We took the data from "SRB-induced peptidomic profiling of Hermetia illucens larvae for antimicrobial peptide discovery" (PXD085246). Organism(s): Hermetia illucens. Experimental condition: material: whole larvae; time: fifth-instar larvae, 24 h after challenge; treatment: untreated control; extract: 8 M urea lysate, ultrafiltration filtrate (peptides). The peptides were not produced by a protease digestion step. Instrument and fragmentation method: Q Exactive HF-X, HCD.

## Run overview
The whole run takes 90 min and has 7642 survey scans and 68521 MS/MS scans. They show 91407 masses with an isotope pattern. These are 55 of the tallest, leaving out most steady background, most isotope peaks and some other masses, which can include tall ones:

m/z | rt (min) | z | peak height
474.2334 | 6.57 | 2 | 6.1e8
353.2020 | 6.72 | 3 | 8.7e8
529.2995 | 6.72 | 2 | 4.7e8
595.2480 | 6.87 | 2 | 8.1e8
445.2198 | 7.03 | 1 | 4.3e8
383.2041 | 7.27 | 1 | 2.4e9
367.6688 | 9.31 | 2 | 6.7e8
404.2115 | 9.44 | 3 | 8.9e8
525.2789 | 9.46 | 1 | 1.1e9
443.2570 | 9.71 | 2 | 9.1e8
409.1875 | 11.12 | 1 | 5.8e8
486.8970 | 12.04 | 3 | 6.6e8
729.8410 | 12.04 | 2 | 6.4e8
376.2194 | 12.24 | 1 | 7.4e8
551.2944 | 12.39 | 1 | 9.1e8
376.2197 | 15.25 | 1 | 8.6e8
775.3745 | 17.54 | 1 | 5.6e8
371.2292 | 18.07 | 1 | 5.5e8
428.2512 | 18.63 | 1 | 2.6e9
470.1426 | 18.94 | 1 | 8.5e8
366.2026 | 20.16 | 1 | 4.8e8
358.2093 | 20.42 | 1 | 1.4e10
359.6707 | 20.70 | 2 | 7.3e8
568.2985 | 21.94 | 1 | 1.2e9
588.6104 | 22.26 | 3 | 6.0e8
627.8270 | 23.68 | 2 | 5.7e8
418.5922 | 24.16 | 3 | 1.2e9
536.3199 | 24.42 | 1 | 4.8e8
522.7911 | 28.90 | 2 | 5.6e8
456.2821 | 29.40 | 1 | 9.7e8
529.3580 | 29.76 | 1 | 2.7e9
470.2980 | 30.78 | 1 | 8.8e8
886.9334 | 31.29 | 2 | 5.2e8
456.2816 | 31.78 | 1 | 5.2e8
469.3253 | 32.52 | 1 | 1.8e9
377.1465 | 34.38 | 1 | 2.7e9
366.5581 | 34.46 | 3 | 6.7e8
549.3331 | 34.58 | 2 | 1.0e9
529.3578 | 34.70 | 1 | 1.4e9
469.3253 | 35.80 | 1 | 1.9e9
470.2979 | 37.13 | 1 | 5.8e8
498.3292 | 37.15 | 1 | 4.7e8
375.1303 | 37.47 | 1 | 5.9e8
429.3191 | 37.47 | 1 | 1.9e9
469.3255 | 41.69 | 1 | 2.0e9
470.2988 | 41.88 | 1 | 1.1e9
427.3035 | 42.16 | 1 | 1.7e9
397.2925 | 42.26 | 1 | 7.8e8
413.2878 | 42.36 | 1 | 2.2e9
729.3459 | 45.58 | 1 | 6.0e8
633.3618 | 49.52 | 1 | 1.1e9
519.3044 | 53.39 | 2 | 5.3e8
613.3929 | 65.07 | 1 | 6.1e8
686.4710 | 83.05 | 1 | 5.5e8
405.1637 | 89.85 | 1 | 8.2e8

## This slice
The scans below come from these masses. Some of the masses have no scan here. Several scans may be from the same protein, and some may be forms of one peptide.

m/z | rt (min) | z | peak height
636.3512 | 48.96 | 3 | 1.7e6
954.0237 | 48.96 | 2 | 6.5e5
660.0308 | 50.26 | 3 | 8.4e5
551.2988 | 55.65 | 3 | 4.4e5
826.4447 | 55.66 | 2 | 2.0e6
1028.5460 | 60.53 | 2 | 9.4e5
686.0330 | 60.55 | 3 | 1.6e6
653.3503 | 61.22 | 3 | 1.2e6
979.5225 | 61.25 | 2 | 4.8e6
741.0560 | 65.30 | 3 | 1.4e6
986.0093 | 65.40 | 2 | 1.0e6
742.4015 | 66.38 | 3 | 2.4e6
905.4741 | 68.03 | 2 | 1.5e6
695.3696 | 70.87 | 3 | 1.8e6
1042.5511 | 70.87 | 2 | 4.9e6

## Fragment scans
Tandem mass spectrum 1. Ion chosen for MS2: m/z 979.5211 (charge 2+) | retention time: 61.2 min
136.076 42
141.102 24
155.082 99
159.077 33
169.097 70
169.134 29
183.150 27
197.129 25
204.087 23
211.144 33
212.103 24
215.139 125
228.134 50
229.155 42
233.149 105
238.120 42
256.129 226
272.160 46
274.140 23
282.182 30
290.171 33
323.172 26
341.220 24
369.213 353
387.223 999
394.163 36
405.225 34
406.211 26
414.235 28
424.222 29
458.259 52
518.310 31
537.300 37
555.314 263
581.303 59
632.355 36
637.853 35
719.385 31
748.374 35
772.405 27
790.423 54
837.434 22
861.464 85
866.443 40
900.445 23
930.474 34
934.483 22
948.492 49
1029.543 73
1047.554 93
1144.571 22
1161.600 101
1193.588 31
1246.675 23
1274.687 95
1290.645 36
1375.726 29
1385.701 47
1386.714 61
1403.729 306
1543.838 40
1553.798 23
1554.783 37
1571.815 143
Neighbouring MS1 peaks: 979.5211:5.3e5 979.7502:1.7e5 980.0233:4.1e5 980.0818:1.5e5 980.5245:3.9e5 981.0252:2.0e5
Fragment ions: 233.149 = y2 +TL, 290.171 = y3 +G, 387.223 = y4 +P, 458.259 = y5 +A, 555.314 = y6 +P, 1553.798 = y16, 211.144 = b2 +LP, 405.225 = b4 +GH, 518.310 = b5 +L, 632.355 = b6 +N, 719.385 = b7 +S, 790.423 = b8 +A, 861.464 = b9 +A, 948.492 = b10 +S, 1047.554 = b11 +V, 1161.600 = b12 +N, 581.303 = b12++, 1274.687 = b13 +L, 637.853 = b13++, 1403.729 = b14 +E, 1571.815 = b16 +PA, 215.139 = y2-H2O, 272.160 = y3-H2O, 369.213 = y4-H2O, 537.300 = y6-H2O, 837.434 = y17-NH3++, 772.405 = b8-H2O, 930.474 = b10-H2O, 1029.543 = b11-H2O, 1144.571 = b12-NH3, 1385.701 = b14-H2O, 1386.714 = b14-NH3, 1554.783 = b16-NH3, 183.150 = a2, 1375.726 = a14, 141.102 = int. PA-CO, 155.082 = int. PG, 159.077 = int. SA, 169.097 = int. PA, 228.134 = int. LN, 238.120 = int. PGT-H2O, 256.129 = int. PGT, 323.172 = int. PAPG, 414.235 = int. SVNL, 424.222 = int. PAPGT
Candidate: LPGHLNSAASVNLEPAPGTL (secure, 99%)
From: Cuticle protein (HERILL_LOCUS2541, A0A7R8YNI9)

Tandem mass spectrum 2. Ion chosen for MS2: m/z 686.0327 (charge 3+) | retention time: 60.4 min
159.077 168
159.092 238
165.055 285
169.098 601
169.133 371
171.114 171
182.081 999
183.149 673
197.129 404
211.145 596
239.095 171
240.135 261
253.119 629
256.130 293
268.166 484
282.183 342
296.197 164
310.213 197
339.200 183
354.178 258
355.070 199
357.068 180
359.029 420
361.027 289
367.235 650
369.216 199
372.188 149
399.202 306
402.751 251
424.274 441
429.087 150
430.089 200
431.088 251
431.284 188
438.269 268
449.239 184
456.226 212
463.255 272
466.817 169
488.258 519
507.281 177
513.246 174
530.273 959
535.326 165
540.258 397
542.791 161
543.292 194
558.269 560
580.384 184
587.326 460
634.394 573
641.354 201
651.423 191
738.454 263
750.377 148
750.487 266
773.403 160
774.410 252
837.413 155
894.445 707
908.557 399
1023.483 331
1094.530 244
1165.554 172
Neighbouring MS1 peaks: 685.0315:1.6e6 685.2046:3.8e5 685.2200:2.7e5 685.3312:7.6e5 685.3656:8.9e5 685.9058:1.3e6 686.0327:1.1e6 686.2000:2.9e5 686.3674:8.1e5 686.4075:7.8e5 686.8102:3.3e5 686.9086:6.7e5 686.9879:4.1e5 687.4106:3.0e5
Fragment ions: 488.258 = y4, 587.326 = y5 +V, 837.413 = y7 +SY, 894.445 = y8 +G, 1023.483 = y9 +E, 1094.530 = y10 +A, 1165.554 = y11 +A, 159.077 = b2 +SA, 256.130 = b3 +P
Candidate: SAPVVAPAVVAAEGSYVAQNR (secure, 99%)
From: Cuticle protein (HERILL_LOCUS2541, A0A7R8YNI9)

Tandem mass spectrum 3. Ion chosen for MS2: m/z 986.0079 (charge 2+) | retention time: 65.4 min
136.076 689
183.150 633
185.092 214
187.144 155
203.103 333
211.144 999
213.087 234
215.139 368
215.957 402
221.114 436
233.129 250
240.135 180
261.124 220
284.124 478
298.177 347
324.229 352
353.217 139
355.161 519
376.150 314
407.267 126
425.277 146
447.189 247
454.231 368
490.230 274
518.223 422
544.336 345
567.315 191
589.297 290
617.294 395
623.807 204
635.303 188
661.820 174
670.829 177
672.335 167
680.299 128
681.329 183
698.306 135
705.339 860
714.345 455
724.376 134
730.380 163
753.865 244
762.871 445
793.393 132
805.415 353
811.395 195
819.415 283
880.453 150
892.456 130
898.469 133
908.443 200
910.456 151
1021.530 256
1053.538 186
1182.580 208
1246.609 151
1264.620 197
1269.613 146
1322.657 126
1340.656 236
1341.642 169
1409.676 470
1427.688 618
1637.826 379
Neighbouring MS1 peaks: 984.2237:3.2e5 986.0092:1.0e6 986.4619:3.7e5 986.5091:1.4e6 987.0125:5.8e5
Fragment ions: 221.114 = y2 +TT, 544.336 = y5 +PLI, 261.124 = b2 +YP, 376.150 = b3 +D, 447.189 = b4 +A, 518.223 = b5 +A, 617.294 = b6 +V, 730.380 = b7 +L, 1053.538 = b10 +SVH, 1182.580 = b11 +E, 1269.613 = b12 +S, 1340.656 = b13 +A, 670.829 = b13++, 1427.688 = b14 +S, 714.345 = b14++, 762.871 = b15++ +P, 1637.826 = b16 +L, 819.415 = b16++, 203.103 = y2-H2O, 898.469 = b9-H2O, 661.820 = b13-H2O++, 1409.676 = b14-H2O, 705.339 = b14-H2O++, 753.865 = b15-H2O++, 233.129 = a2, 490.230 = a5, 589.297 = a6, 183.150 = int. PL-CO, 185.092 = int. SP, 187.144 = int. IT-CO, 211.144 = int. PL, 213.087 = int. PD, 215.139 = int. IT, 284.124 = int. PDA, 298.177 = int. SPL, 324.229 = int. PLI, 355.161 = int. PDAA, 425.277 = int. PLIT, 454.231 = int. PDAAV, 567.315 = int. PDAAVL, 136.076 = imm Y
Candidate: YPDAAVLSVHESASPLITT (secure, 99%)
From: Uncharacterized protein (HERILL_LOCUS4010, A0A7R8UHX2)

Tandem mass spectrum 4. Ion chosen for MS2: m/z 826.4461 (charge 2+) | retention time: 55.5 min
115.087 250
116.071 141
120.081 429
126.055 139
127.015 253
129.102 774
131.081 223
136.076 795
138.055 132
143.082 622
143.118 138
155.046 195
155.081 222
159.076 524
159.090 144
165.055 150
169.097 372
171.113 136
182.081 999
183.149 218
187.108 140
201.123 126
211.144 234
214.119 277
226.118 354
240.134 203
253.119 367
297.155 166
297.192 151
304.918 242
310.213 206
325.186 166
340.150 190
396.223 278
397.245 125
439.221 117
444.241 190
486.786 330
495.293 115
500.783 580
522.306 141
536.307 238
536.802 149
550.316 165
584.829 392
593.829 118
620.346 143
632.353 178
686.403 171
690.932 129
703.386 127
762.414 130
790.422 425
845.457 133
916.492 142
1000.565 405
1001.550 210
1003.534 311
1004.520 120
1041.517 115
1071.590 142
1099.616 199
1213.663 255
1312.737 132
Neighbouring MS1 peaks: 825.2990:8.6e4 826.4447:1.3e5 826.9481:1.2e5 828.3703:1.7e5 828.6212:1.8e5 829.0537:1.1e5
Fragment ions: 182.081 = y1 +Y, 253.119 = y2 +A, 340.150 = y3 +S, 439.221 = y4 +V, 143.082 = b2 +AA, 214.119 = b3 +A, 845.457 = b10, 916.492 = b11 +A, 1003.534 = b12 +S, 1213.663 = b14 +PL, 1312.737 = b15 +V, 115.087 = a2, 226.118 = int. APG, 240.134 = int. AAP, 297.155 = int. AAPG, 310.213 = int. PLV, 325.186 = int. PGAV, 396.223 = int. PGAVA, 397.245 = int. SPLV, 495.293 = int. PGAVAV, 136.076 = imm Y
Candidate: AAAPGAVAVHASPLVSAY (secure, 99%)
From: Cuticle protein (HERILL_LOCUS2541, A0A7R8YNI9)

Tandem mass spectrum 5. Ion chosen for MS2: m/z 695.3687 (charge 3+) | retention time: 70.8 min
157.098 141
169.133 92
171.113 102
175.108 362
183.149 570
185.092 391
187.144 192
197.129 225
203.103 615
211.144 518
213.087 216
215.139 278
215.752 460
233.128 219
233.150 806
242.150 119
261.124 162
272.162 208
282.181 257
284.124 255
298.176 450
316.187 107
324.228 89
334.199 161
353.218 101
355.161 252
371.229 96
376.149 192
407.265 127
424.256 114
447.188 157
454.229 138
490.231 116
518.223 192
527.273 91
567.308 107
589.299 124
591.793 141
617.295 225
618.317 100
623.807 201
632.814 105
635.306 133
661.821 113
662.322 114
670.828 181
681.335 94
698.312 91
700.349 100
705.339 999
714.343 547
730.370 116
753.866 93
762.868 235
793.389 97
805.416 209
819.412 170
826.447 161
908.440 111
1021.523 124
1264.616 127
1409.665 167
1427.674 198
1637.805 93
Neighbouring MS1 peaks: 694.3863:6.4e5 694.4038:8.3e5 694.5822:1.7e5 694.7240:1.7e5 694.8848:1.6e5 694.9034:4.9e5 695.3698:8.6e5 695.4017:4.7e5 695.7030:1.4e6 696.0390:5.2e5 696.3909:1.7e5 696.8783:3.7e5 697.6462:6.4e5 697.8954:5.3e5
Relative to scan 3, the neutral mass is about 113.08 Da heavier. Recurring here: scan 3's b6, b7, b13++, b14, b14++, b15++, b16 and b16++. Moved by the same mass: scan 3's y2 to 334.199 (y3 here).
Fragment ions: 233.150 = y2 +TL, 334.199 = y3 +T, 261.124 = b2 +YP, 376.149 = b3 +D, 447.188 = b4 +A, 518.223 = b5 +A, 617.295 = b6 +V, 730.370 = b7 +L, 527.273 = b10++ +SVH, 591.793 = b11++ +E, 635.306 = b12++ +S, 670.828 = b13++ +A, 1427.674 = b14 +S, 714.343 = b14++, 762.868 = b15++ +P, 1637.805 = b16 +L, 819.412 = b16++, 215.139 = y2-H2O, 316.187 = y3-H2O, 661.821 = b13-H2O++, 1409.665 = b14-H2O, 705.339 = b14-H2O++, 753.866 = b15-H2O++, 233.128 = a2, 490.231 = a5, 589.299 = a6, 157.098 = int. SP-CO, 171.113 = int. AV, 175.108 = int. TT-CO, 183.149 = int. PL-CO, 185.092 = int. SP, 203.103 = int. TT, 211.144 = int. PL, 213.087 = int. PD, 242.150 = int. AAV, 284.124 = int. PDA, 298.176 = int. SPL, 324.228 = int. PLI, 355.161 = int. PDAA, 371.229 = int. AVLS, 454.229 = int. PDAAV, 662.322 = b13-H2O++ isotope
Candidate: YPDAAVLSVHESASPLITTL (secure, 99%)
From: Uncharacterized protein (HERILL_LOCUS4010, A0A7R8UHX2)

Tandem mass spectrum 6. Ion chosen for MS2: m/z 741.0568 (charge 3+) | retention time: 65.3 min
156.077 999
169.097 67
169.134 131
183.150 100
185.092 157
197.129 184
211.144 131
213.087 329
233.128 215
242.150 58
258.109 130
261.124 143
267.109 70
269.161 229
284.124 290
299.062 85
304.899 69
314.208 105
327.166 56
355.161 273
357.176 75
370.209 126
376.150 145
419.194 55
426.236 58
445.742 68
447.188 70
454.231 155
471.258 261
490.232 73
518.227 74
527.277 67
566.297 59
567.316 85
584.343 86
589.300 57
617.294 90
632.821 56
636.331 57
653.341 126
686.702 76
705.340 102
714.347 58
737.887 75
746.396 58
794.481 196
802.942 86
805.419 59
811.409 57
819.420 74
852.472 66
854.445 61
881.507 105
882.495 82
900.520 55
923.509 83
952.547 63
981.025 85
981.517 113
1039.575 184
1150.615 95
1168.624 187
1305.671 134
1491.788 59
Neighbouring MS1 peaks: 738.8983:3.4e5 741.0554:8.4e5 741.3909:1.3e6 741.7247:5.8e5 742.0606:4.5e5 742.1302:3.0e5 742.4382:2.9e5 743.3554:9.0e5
Against scan 5, this peptide measures about 137.06 Da heavier. Recurring here: scan 5's b2, b3, b4, b5, b6, b10++, b14++ and b16++. Shifted by that mass: scan 5's y2 to 370.209 (y3 here), y3 to 471.258 (y4 here).
Fragment ions: 156.077 = y1 +H, 269.161 = y2 +L, 370.209 = y3 +T, 471.258 = y4 +T, 584.343 = y5 +I, 794.481 = y7 +PL, 881.507 = y8 +S, 952.547 = y9 +A, 1039.575 = y10 +S, 1168.624 = y11 +E, 1305.671 = y12 +H, 653.341 = y12++, 1491.788 = y14 +SV, 746.396 = y14++, 802.942 = y15++ +L, 852.472 = y16++ +V, 923.509 = y18++ +AA, 981.025 = y19++ +D, 686.702 = y20+++ +P, 261.124 = b2 +YP, 376.150 = b3 +D, 447.188 = b4 +A, 518.227 = b5 +A, 617.294 = b6 +V, 527.277 = b10++, 714.347 = b14++, 819.420 = b16++ +PL, 1150.615 = y11-H2O, 705.340 = b14-H2O++, 233.128 = a2, 419.194 = a4, 490.232 = a5, 589.300 = a6, 183.150 = int. PL-CO, 185.092 = int. SP, 211.144 = int. PL, 213.087 = int. PD, 242.150 = int. AAV, 258.109 = int. DAA, 267.109 = int. HE, 284.124 = int. PDA, 355.161 = int. PDAA, 357.176 = int. DAAV, 454.231 = int. PDAAV, 567.316 = int. PDAAVL
Candidate: YPDAAVLSVHESASPLITTLH (secure, 99%)
From: Uncharacterized protein (HERILL_LOCUS4010, A0A7R8UHX2)

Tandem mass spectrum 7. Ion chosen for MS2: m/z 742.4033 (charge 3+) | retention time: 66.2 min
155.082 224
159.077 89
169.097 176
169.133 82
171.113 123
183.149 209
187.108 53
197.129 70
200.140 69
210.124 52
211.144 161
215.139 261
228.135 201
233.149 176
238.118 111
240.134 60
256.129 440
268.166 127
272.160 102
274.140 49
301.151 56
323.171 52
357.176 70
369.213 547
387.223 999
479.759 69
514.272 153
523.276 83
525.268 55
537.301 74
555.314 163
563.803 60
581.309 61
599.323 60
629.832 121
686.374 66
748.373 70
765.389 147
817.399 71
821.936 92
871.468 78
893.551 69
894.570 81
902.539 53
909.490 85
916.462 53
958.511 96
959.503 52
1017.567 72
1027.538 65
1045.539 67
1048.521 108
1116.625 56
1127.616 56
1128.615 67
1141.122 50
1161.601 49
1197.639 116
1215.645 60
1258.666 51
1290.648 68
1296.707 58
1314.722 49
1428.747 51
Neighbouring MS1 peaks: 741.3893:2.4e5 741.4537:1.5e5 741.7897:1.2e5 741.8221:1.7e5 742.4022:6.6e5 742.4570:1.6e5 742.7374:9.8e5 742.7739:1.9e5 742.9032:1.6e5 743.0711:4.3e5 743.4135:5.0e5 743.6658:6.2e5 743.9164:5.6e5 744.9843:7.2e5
Compared with scan 1, this peptide measures about 267.16 Da heavier. The peaks in common include that scan's y2, y4 and y6. Moved by the same mass: scan 1's b9 to 1128.615 (b12 here), b10 to 1215.645 (b13 here), b11 to 1314.722 (b14 here), b12 to 1428.747 (b15 here).
Fragment ions: 233.149 = y2 +TL, 387.223 = y4 +PG, 555.314 = y6 +PA, 171.113 = b2 +VA, 268.166 = b3 +P, 1128.615 = b12, 1215.645 = b13 +S, 1314.722 = b14 +V, 1428.747 = b15 +N, 215.139 = y2-H2O, 272.160 = y3-H2O, 369.213 = y4-H2O, 537.301 = y6-H2O, 1197.639 = b13-H2O, 599.323 = b13-H2O++, 1296.707 = b14-H2O, 959.503 = b20-H2O++, 155.082 = int. PG, 159.077 = int. SA, 169.097 = int. AP, 183.149 = int. PL-CO, 187.108 = int. SV, 200.140 = int. LN-CO, 211.144 = int. PL, 228.135 = int. LN, 238.118 = int. PGT-H2O, 256.129 = int. PGT, 301.151 = int. SVN, 323.171 = int. PAPG, 357.176 = int. NLE
Candidate: VAPLPGHLNSAASVNLEPAPGTL (probable, 90%)
From: Cuticle protein (HERILL_LOCUS2541, A0A7R8YNI9)

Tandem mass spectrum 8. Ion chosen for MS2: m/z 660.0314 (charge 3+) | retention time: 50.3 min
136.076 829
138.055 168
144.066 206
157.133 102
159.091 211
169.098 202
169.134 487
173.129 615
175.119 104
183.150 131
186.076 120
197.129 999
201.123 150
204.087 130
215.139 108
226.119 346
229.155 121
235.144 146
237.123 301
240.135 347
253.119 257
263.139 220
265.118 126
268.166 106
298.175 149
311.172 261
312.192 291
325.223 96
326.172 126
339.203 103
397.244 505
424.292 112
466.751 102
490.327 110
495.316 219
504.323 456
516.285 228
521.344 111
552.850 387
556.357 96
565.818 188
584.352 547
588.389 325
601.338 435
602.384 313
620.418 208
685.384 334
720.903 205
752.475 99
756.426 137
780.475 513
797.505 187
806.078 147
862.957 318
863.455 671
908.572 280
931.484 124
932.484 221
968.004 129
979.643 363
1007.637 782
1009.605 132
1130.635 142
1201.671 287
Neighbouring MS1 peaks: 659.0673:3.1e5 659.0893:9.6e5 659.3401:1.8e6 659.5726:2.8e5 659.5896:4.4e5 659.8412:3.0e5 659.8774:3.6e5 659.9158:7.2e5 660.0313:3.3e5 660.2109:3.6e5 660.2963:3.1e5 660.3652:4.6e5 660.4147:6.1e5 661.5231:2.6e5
Fragment ions: 253.119 = y2 +YA, 215.139 = b2 +IT, 932.484 = b9, 466.751 = b9++, 516.285 = b10++ +V, 1130.635 = b11 +V, 565.818 = b11++, 1201.671 = b12 +A, 601.338 = b12++, 685.384 = b14++ +PA, 720.903 = b15++ +A, 756.426 = b16++ +A, 197.129 = b2-H2O, 298.175 = b3-H2O, 240.135 = int. APA, 268.166 = int. VAP, 311.172 = int. APAA, 339.203 = int. VAPA, 136.076 = imm Y
Candidate: ITTLHHTGAVVAPAAAITYA (probable, 90%)
From: Uncharacterized protein (HERILL_LOCUS4010, A0A7R8UHX2)

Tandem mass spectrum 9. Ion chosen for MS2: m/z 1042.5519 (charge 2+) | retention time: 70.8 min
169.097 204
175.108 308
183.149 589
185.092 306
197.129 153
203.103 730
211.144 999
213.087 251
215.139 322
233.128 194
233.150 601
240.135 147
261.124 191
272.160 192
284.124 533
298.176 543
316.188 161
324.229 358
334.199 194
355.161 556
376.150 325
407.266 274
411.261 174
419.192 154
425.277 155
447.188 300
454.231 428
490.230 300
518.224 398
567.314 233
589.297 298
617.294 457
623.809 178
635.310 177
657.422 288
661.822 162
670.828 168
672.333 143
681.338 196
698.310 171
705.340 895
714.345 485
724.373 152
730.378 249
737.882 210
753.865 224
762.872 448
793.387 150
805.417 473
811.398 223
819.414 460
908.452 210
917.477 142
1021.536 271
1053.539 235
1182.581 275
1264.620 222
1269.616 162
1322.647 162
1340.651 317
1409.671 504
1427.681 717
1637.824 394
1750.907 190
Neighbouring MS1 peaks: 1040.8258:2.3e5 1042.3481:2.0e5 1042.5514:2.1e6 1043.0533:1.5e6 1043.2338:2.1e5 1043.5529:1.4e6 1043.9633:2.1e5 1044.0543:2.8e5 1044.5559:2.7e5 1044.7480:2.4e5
Same neutral mass as scan 5, at another charge and at about the same time. The peaks in common include scan 5's b13++, b14, b14++, b15++, b16, b16++, y2 and y3.
Fragment ions: 233.150 = y2 +TL, 334.199 = y3 +T, 657.422 = y6 +PLI, 261.124 = b2 +YP, 376.150 = b3 +D, 447.188 = b4 +A, 518.224 = b5 +A, 617.294 = b6 +V, 730.378 = b7 +L, 1053.539 = b10 +SVH, 1182.581 = b11 +E, 1269.616 = b12 +S, 635.310 = b12++, 1340.651 = b13 +A, 670.828 = b13++, 1427.681 = b14 +S, 714.345 = b14++, 762.872 = b15++ +P, 1637.824 = b16 +L, 819.414 = b16++, 1750.907 = b17 +I, 215.139 = y2-H2O, 316.188 = y3-H2O, 1322.647 = b13-H2O, 661.822 = b13-H2O++, 1409.671 = b14-H2O, 705.340 = b14-H2O++, 753.865 = b15-H2O++, 917.477 = b18-H2O++, 233.128 = a2, 419.192 = a4, 490.230 = a5, 589.297 = a6, 175.108 = int. TT-CO, 183.149 = int. PL-CO, 185.092 = int. SP, 203.103 = int. TT, 211.144 = int. PL, 213.087 = int. PD, 284.124 = int. PDA, 298.176 = int. SPL, 324.229 = int. PLI, 355.161 = int. PDAA, 411.261 = int. SPLI, 425.277 = int. PLIT, 454.231 = int. PDAAV, 567.314 = int. PDAAVL
Candidate: YPDAAVLSVHESASPLITTL (secure, 99%)
From: Uncharacterized protein (HERILL_LOCUS4010, A0A7R8UHX2)

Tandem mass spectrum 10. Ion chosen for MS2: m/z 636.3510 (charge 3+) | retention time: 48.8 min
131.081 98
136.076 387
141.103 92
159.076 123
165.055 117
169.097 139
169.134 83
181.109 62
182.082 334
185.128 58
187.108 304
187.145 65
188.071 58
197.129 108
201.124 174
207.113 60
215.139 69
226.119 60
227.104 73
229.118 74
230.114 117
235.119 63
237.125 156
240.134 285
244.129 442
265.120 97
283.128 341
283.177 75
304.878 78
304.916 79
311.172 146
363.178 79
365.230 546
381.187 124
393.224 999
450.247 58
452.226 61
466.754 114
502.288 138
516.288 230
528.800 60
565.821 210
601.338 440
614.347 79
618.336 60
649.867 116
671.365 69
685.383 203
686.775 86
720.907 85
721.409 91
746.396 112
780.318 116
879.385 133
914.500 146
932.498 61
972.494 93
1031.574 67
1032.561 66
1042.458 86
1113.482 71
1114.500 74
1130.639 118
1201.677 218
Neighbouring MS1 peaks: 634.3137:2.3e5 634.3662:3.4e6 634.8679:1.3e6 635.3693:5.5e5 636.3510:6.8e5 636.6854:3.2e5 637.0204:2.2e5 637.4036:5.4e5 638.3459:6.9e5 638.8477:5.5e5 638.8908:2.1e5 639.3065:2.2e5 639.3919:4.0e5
Compared with scan 8, this peptide measures about 71.04 Da lighter. Shared peaks include that scan's b9++, b10++, b11, b11++, b12, b12++, b14++ and b15++. Moved by the same mass: that scan's y2 to 182.082 (y1 here).
Fragment ions: 182.082 = y1 +Y, 283.128 = y2 +T, 671.365 = y14++, 215.139 = b2 +IT, 932.498 = b9, 466.754 = b9++, 1031.574 = b10 +V, 516.288 = b10++, 1130.639 = b11 +V, 565.821 = b11++, 1201.677 = b12 +A, 601.338 = b12++, 649.867 = b13++ +P, 685.383 = b14++ +A, 720.907 = b15++ +A, 265.120 = y2-H2O, 197.129 = b2-H2O, 914.500 = b9-H2O, 187.145 = a2, 230.114 = int. TGA, 240.134 = int. APA, 311.172 = int. APAA, 136.076 = imm Y, 721.409 = b15++ isotope
Candidate: ITTLHHTGAVVAPAAAITY (secure, 99%)
From: Uncharacterized protein (HERILL_LOCUS4010, A0A7R8UHX2)

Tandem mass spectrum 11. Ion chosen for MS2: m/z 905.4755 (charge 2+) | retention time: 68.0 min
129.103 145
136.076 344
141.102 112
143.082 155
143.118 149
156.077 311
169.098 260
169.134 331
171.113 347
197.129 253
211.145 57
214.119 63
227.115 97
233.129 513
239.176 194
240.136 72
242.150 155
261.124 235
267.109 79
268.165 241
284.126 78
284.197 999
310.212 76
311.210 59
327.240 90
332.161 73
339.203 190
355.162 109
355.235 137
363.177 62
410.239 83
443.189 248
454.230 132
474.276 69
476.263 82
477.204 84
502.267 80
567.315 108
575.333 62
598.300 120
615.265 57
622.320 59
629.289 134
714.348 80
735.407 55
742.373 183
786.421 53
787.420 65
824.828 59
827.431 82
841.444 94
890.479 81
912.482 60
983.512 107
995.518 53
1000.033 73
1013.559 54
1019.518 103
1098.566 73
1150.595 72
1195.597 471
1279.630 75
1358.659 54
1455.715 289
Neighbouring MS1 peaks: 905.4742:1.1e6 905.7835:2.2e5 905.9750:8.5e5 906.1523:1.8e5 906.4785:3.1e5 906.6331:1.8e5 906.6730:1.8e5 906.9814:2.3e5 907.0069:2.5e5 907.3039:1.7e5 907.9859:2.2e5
Fragment ions: 443.189 = y4, 629.289 = y6 +SV, 742.373 = y7 +L, 841.444 = y8 +V, 912.482 = y9 +A, 983.512 = y10 +A, 1195.597 = y12 +PD, 598.300 = y12++, 1358.659 = y13 +Y, 1455.715 = y14 +P, 171.113 = b2 +GL, 284.197 = b3 +L, 355.235 = b4 +A, 827.431 = b8, 143.118 = a2, 327.240 = a4, 141.102 = int. AP-CO, 143.082 = int. AA, 169.098 = int. AP, 233.129 = int. PY-CO, 242.150 = int. AAV, 261.124 = int. PY, 267.109 = int. HE, 284.126 = int. PDA, 332.161 = int. APY, 355.162 = int. PDAA, 454.230 = int. PDAAV, 567.315 = int. PDAAVL, 136.076 = imm Y
Candidate: GLLAPYPDAAVLSVHESA (secure, 99%)
From: Uncharacterized protein (HERILL_LOCUS4010, A0A7R8UHX2)

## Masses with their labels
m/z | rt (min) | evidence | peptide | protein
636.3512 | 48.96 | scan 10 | ITTLHHTGAVVAPAAAITY | Uncharacterized protein (A0A7R8UHX2)
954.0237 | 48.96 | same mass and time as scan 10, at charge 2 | ITTLHHTGAVVAPAAAITY | Uncharacterized protein (A0A7R8UHX2)
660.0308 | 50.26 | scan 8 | ITTLHHTGAVVAPAAAITYA | Uncharacterized protein (A0A7R8UHX2)
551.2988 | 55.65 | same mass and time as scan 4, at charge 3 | AAAPGAVAVHASPLVSAY | Cuticle protein (A0A7R8YNI9)
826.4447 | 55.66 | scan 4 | AAAPGAVAVHASPLVSAY | Cuticle protein (A0A7R8YNI9)
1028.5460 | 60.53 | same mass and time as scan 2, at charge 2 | SAPVVAPAVVAAEGSYVAQNR | Cuticle protein (A0A7R8YNI9)
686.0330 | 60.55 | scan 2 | SAPVVAPAVVAAEGSYVAQNR | Cuticle protein (A0A7R8YNI9)
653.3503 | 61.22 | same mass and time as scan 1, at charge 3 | LPGHLNSAASVNLEPAPGTL | Cuticle protein (A0A7R8YNI9)
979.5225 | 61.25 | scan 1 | LPGHLNSAASVNLEPAPGTL | Cuticle protein (A0A7R8YNI9)
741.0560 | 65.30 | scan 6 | YPDAAVLSVHESASPLITTLH | Uncharacterized protein (A0A7R8UHX2)
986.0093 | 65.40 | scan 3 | YPDAAVLSVHESASPLITT | Uncharacterized protein (A0A7R8UHX2)
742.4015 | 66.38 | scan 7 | VAPLPGHLNSAASVNLEPAPGTL | Cuticle protein (A0A7R8YNI9)
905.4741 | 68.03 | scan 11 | GLLAPYPDAAVLSVHESA | Uncharacterized protein (A0A7R8UHX2)
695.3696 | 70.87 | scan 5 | YPDAAVLSVHESASPLITTL | Uncharacterized protein (A0A7R8UHX2)
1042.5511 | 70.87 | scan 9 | YPDAAVLSVHESASPLITTL | Uncharacterized protein (A0A7R8UHX2)

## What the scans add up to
- Scans 1, 2, 4 and 7: 4 peptides of Cuticle protein (HERILL_LOCUS2541, A0A7R8YNI9). These scans cover residues 42-59, 68-88 and 93-115 of its 115 residues.
- Scans 3, 5, 6, 8, 9, 10 and 11: 6 peptides of Uncharacterized protein (HERILL_LOCUS4010, A0A7R8UHX2). These scans cover residues 17-57 of its 85 residues.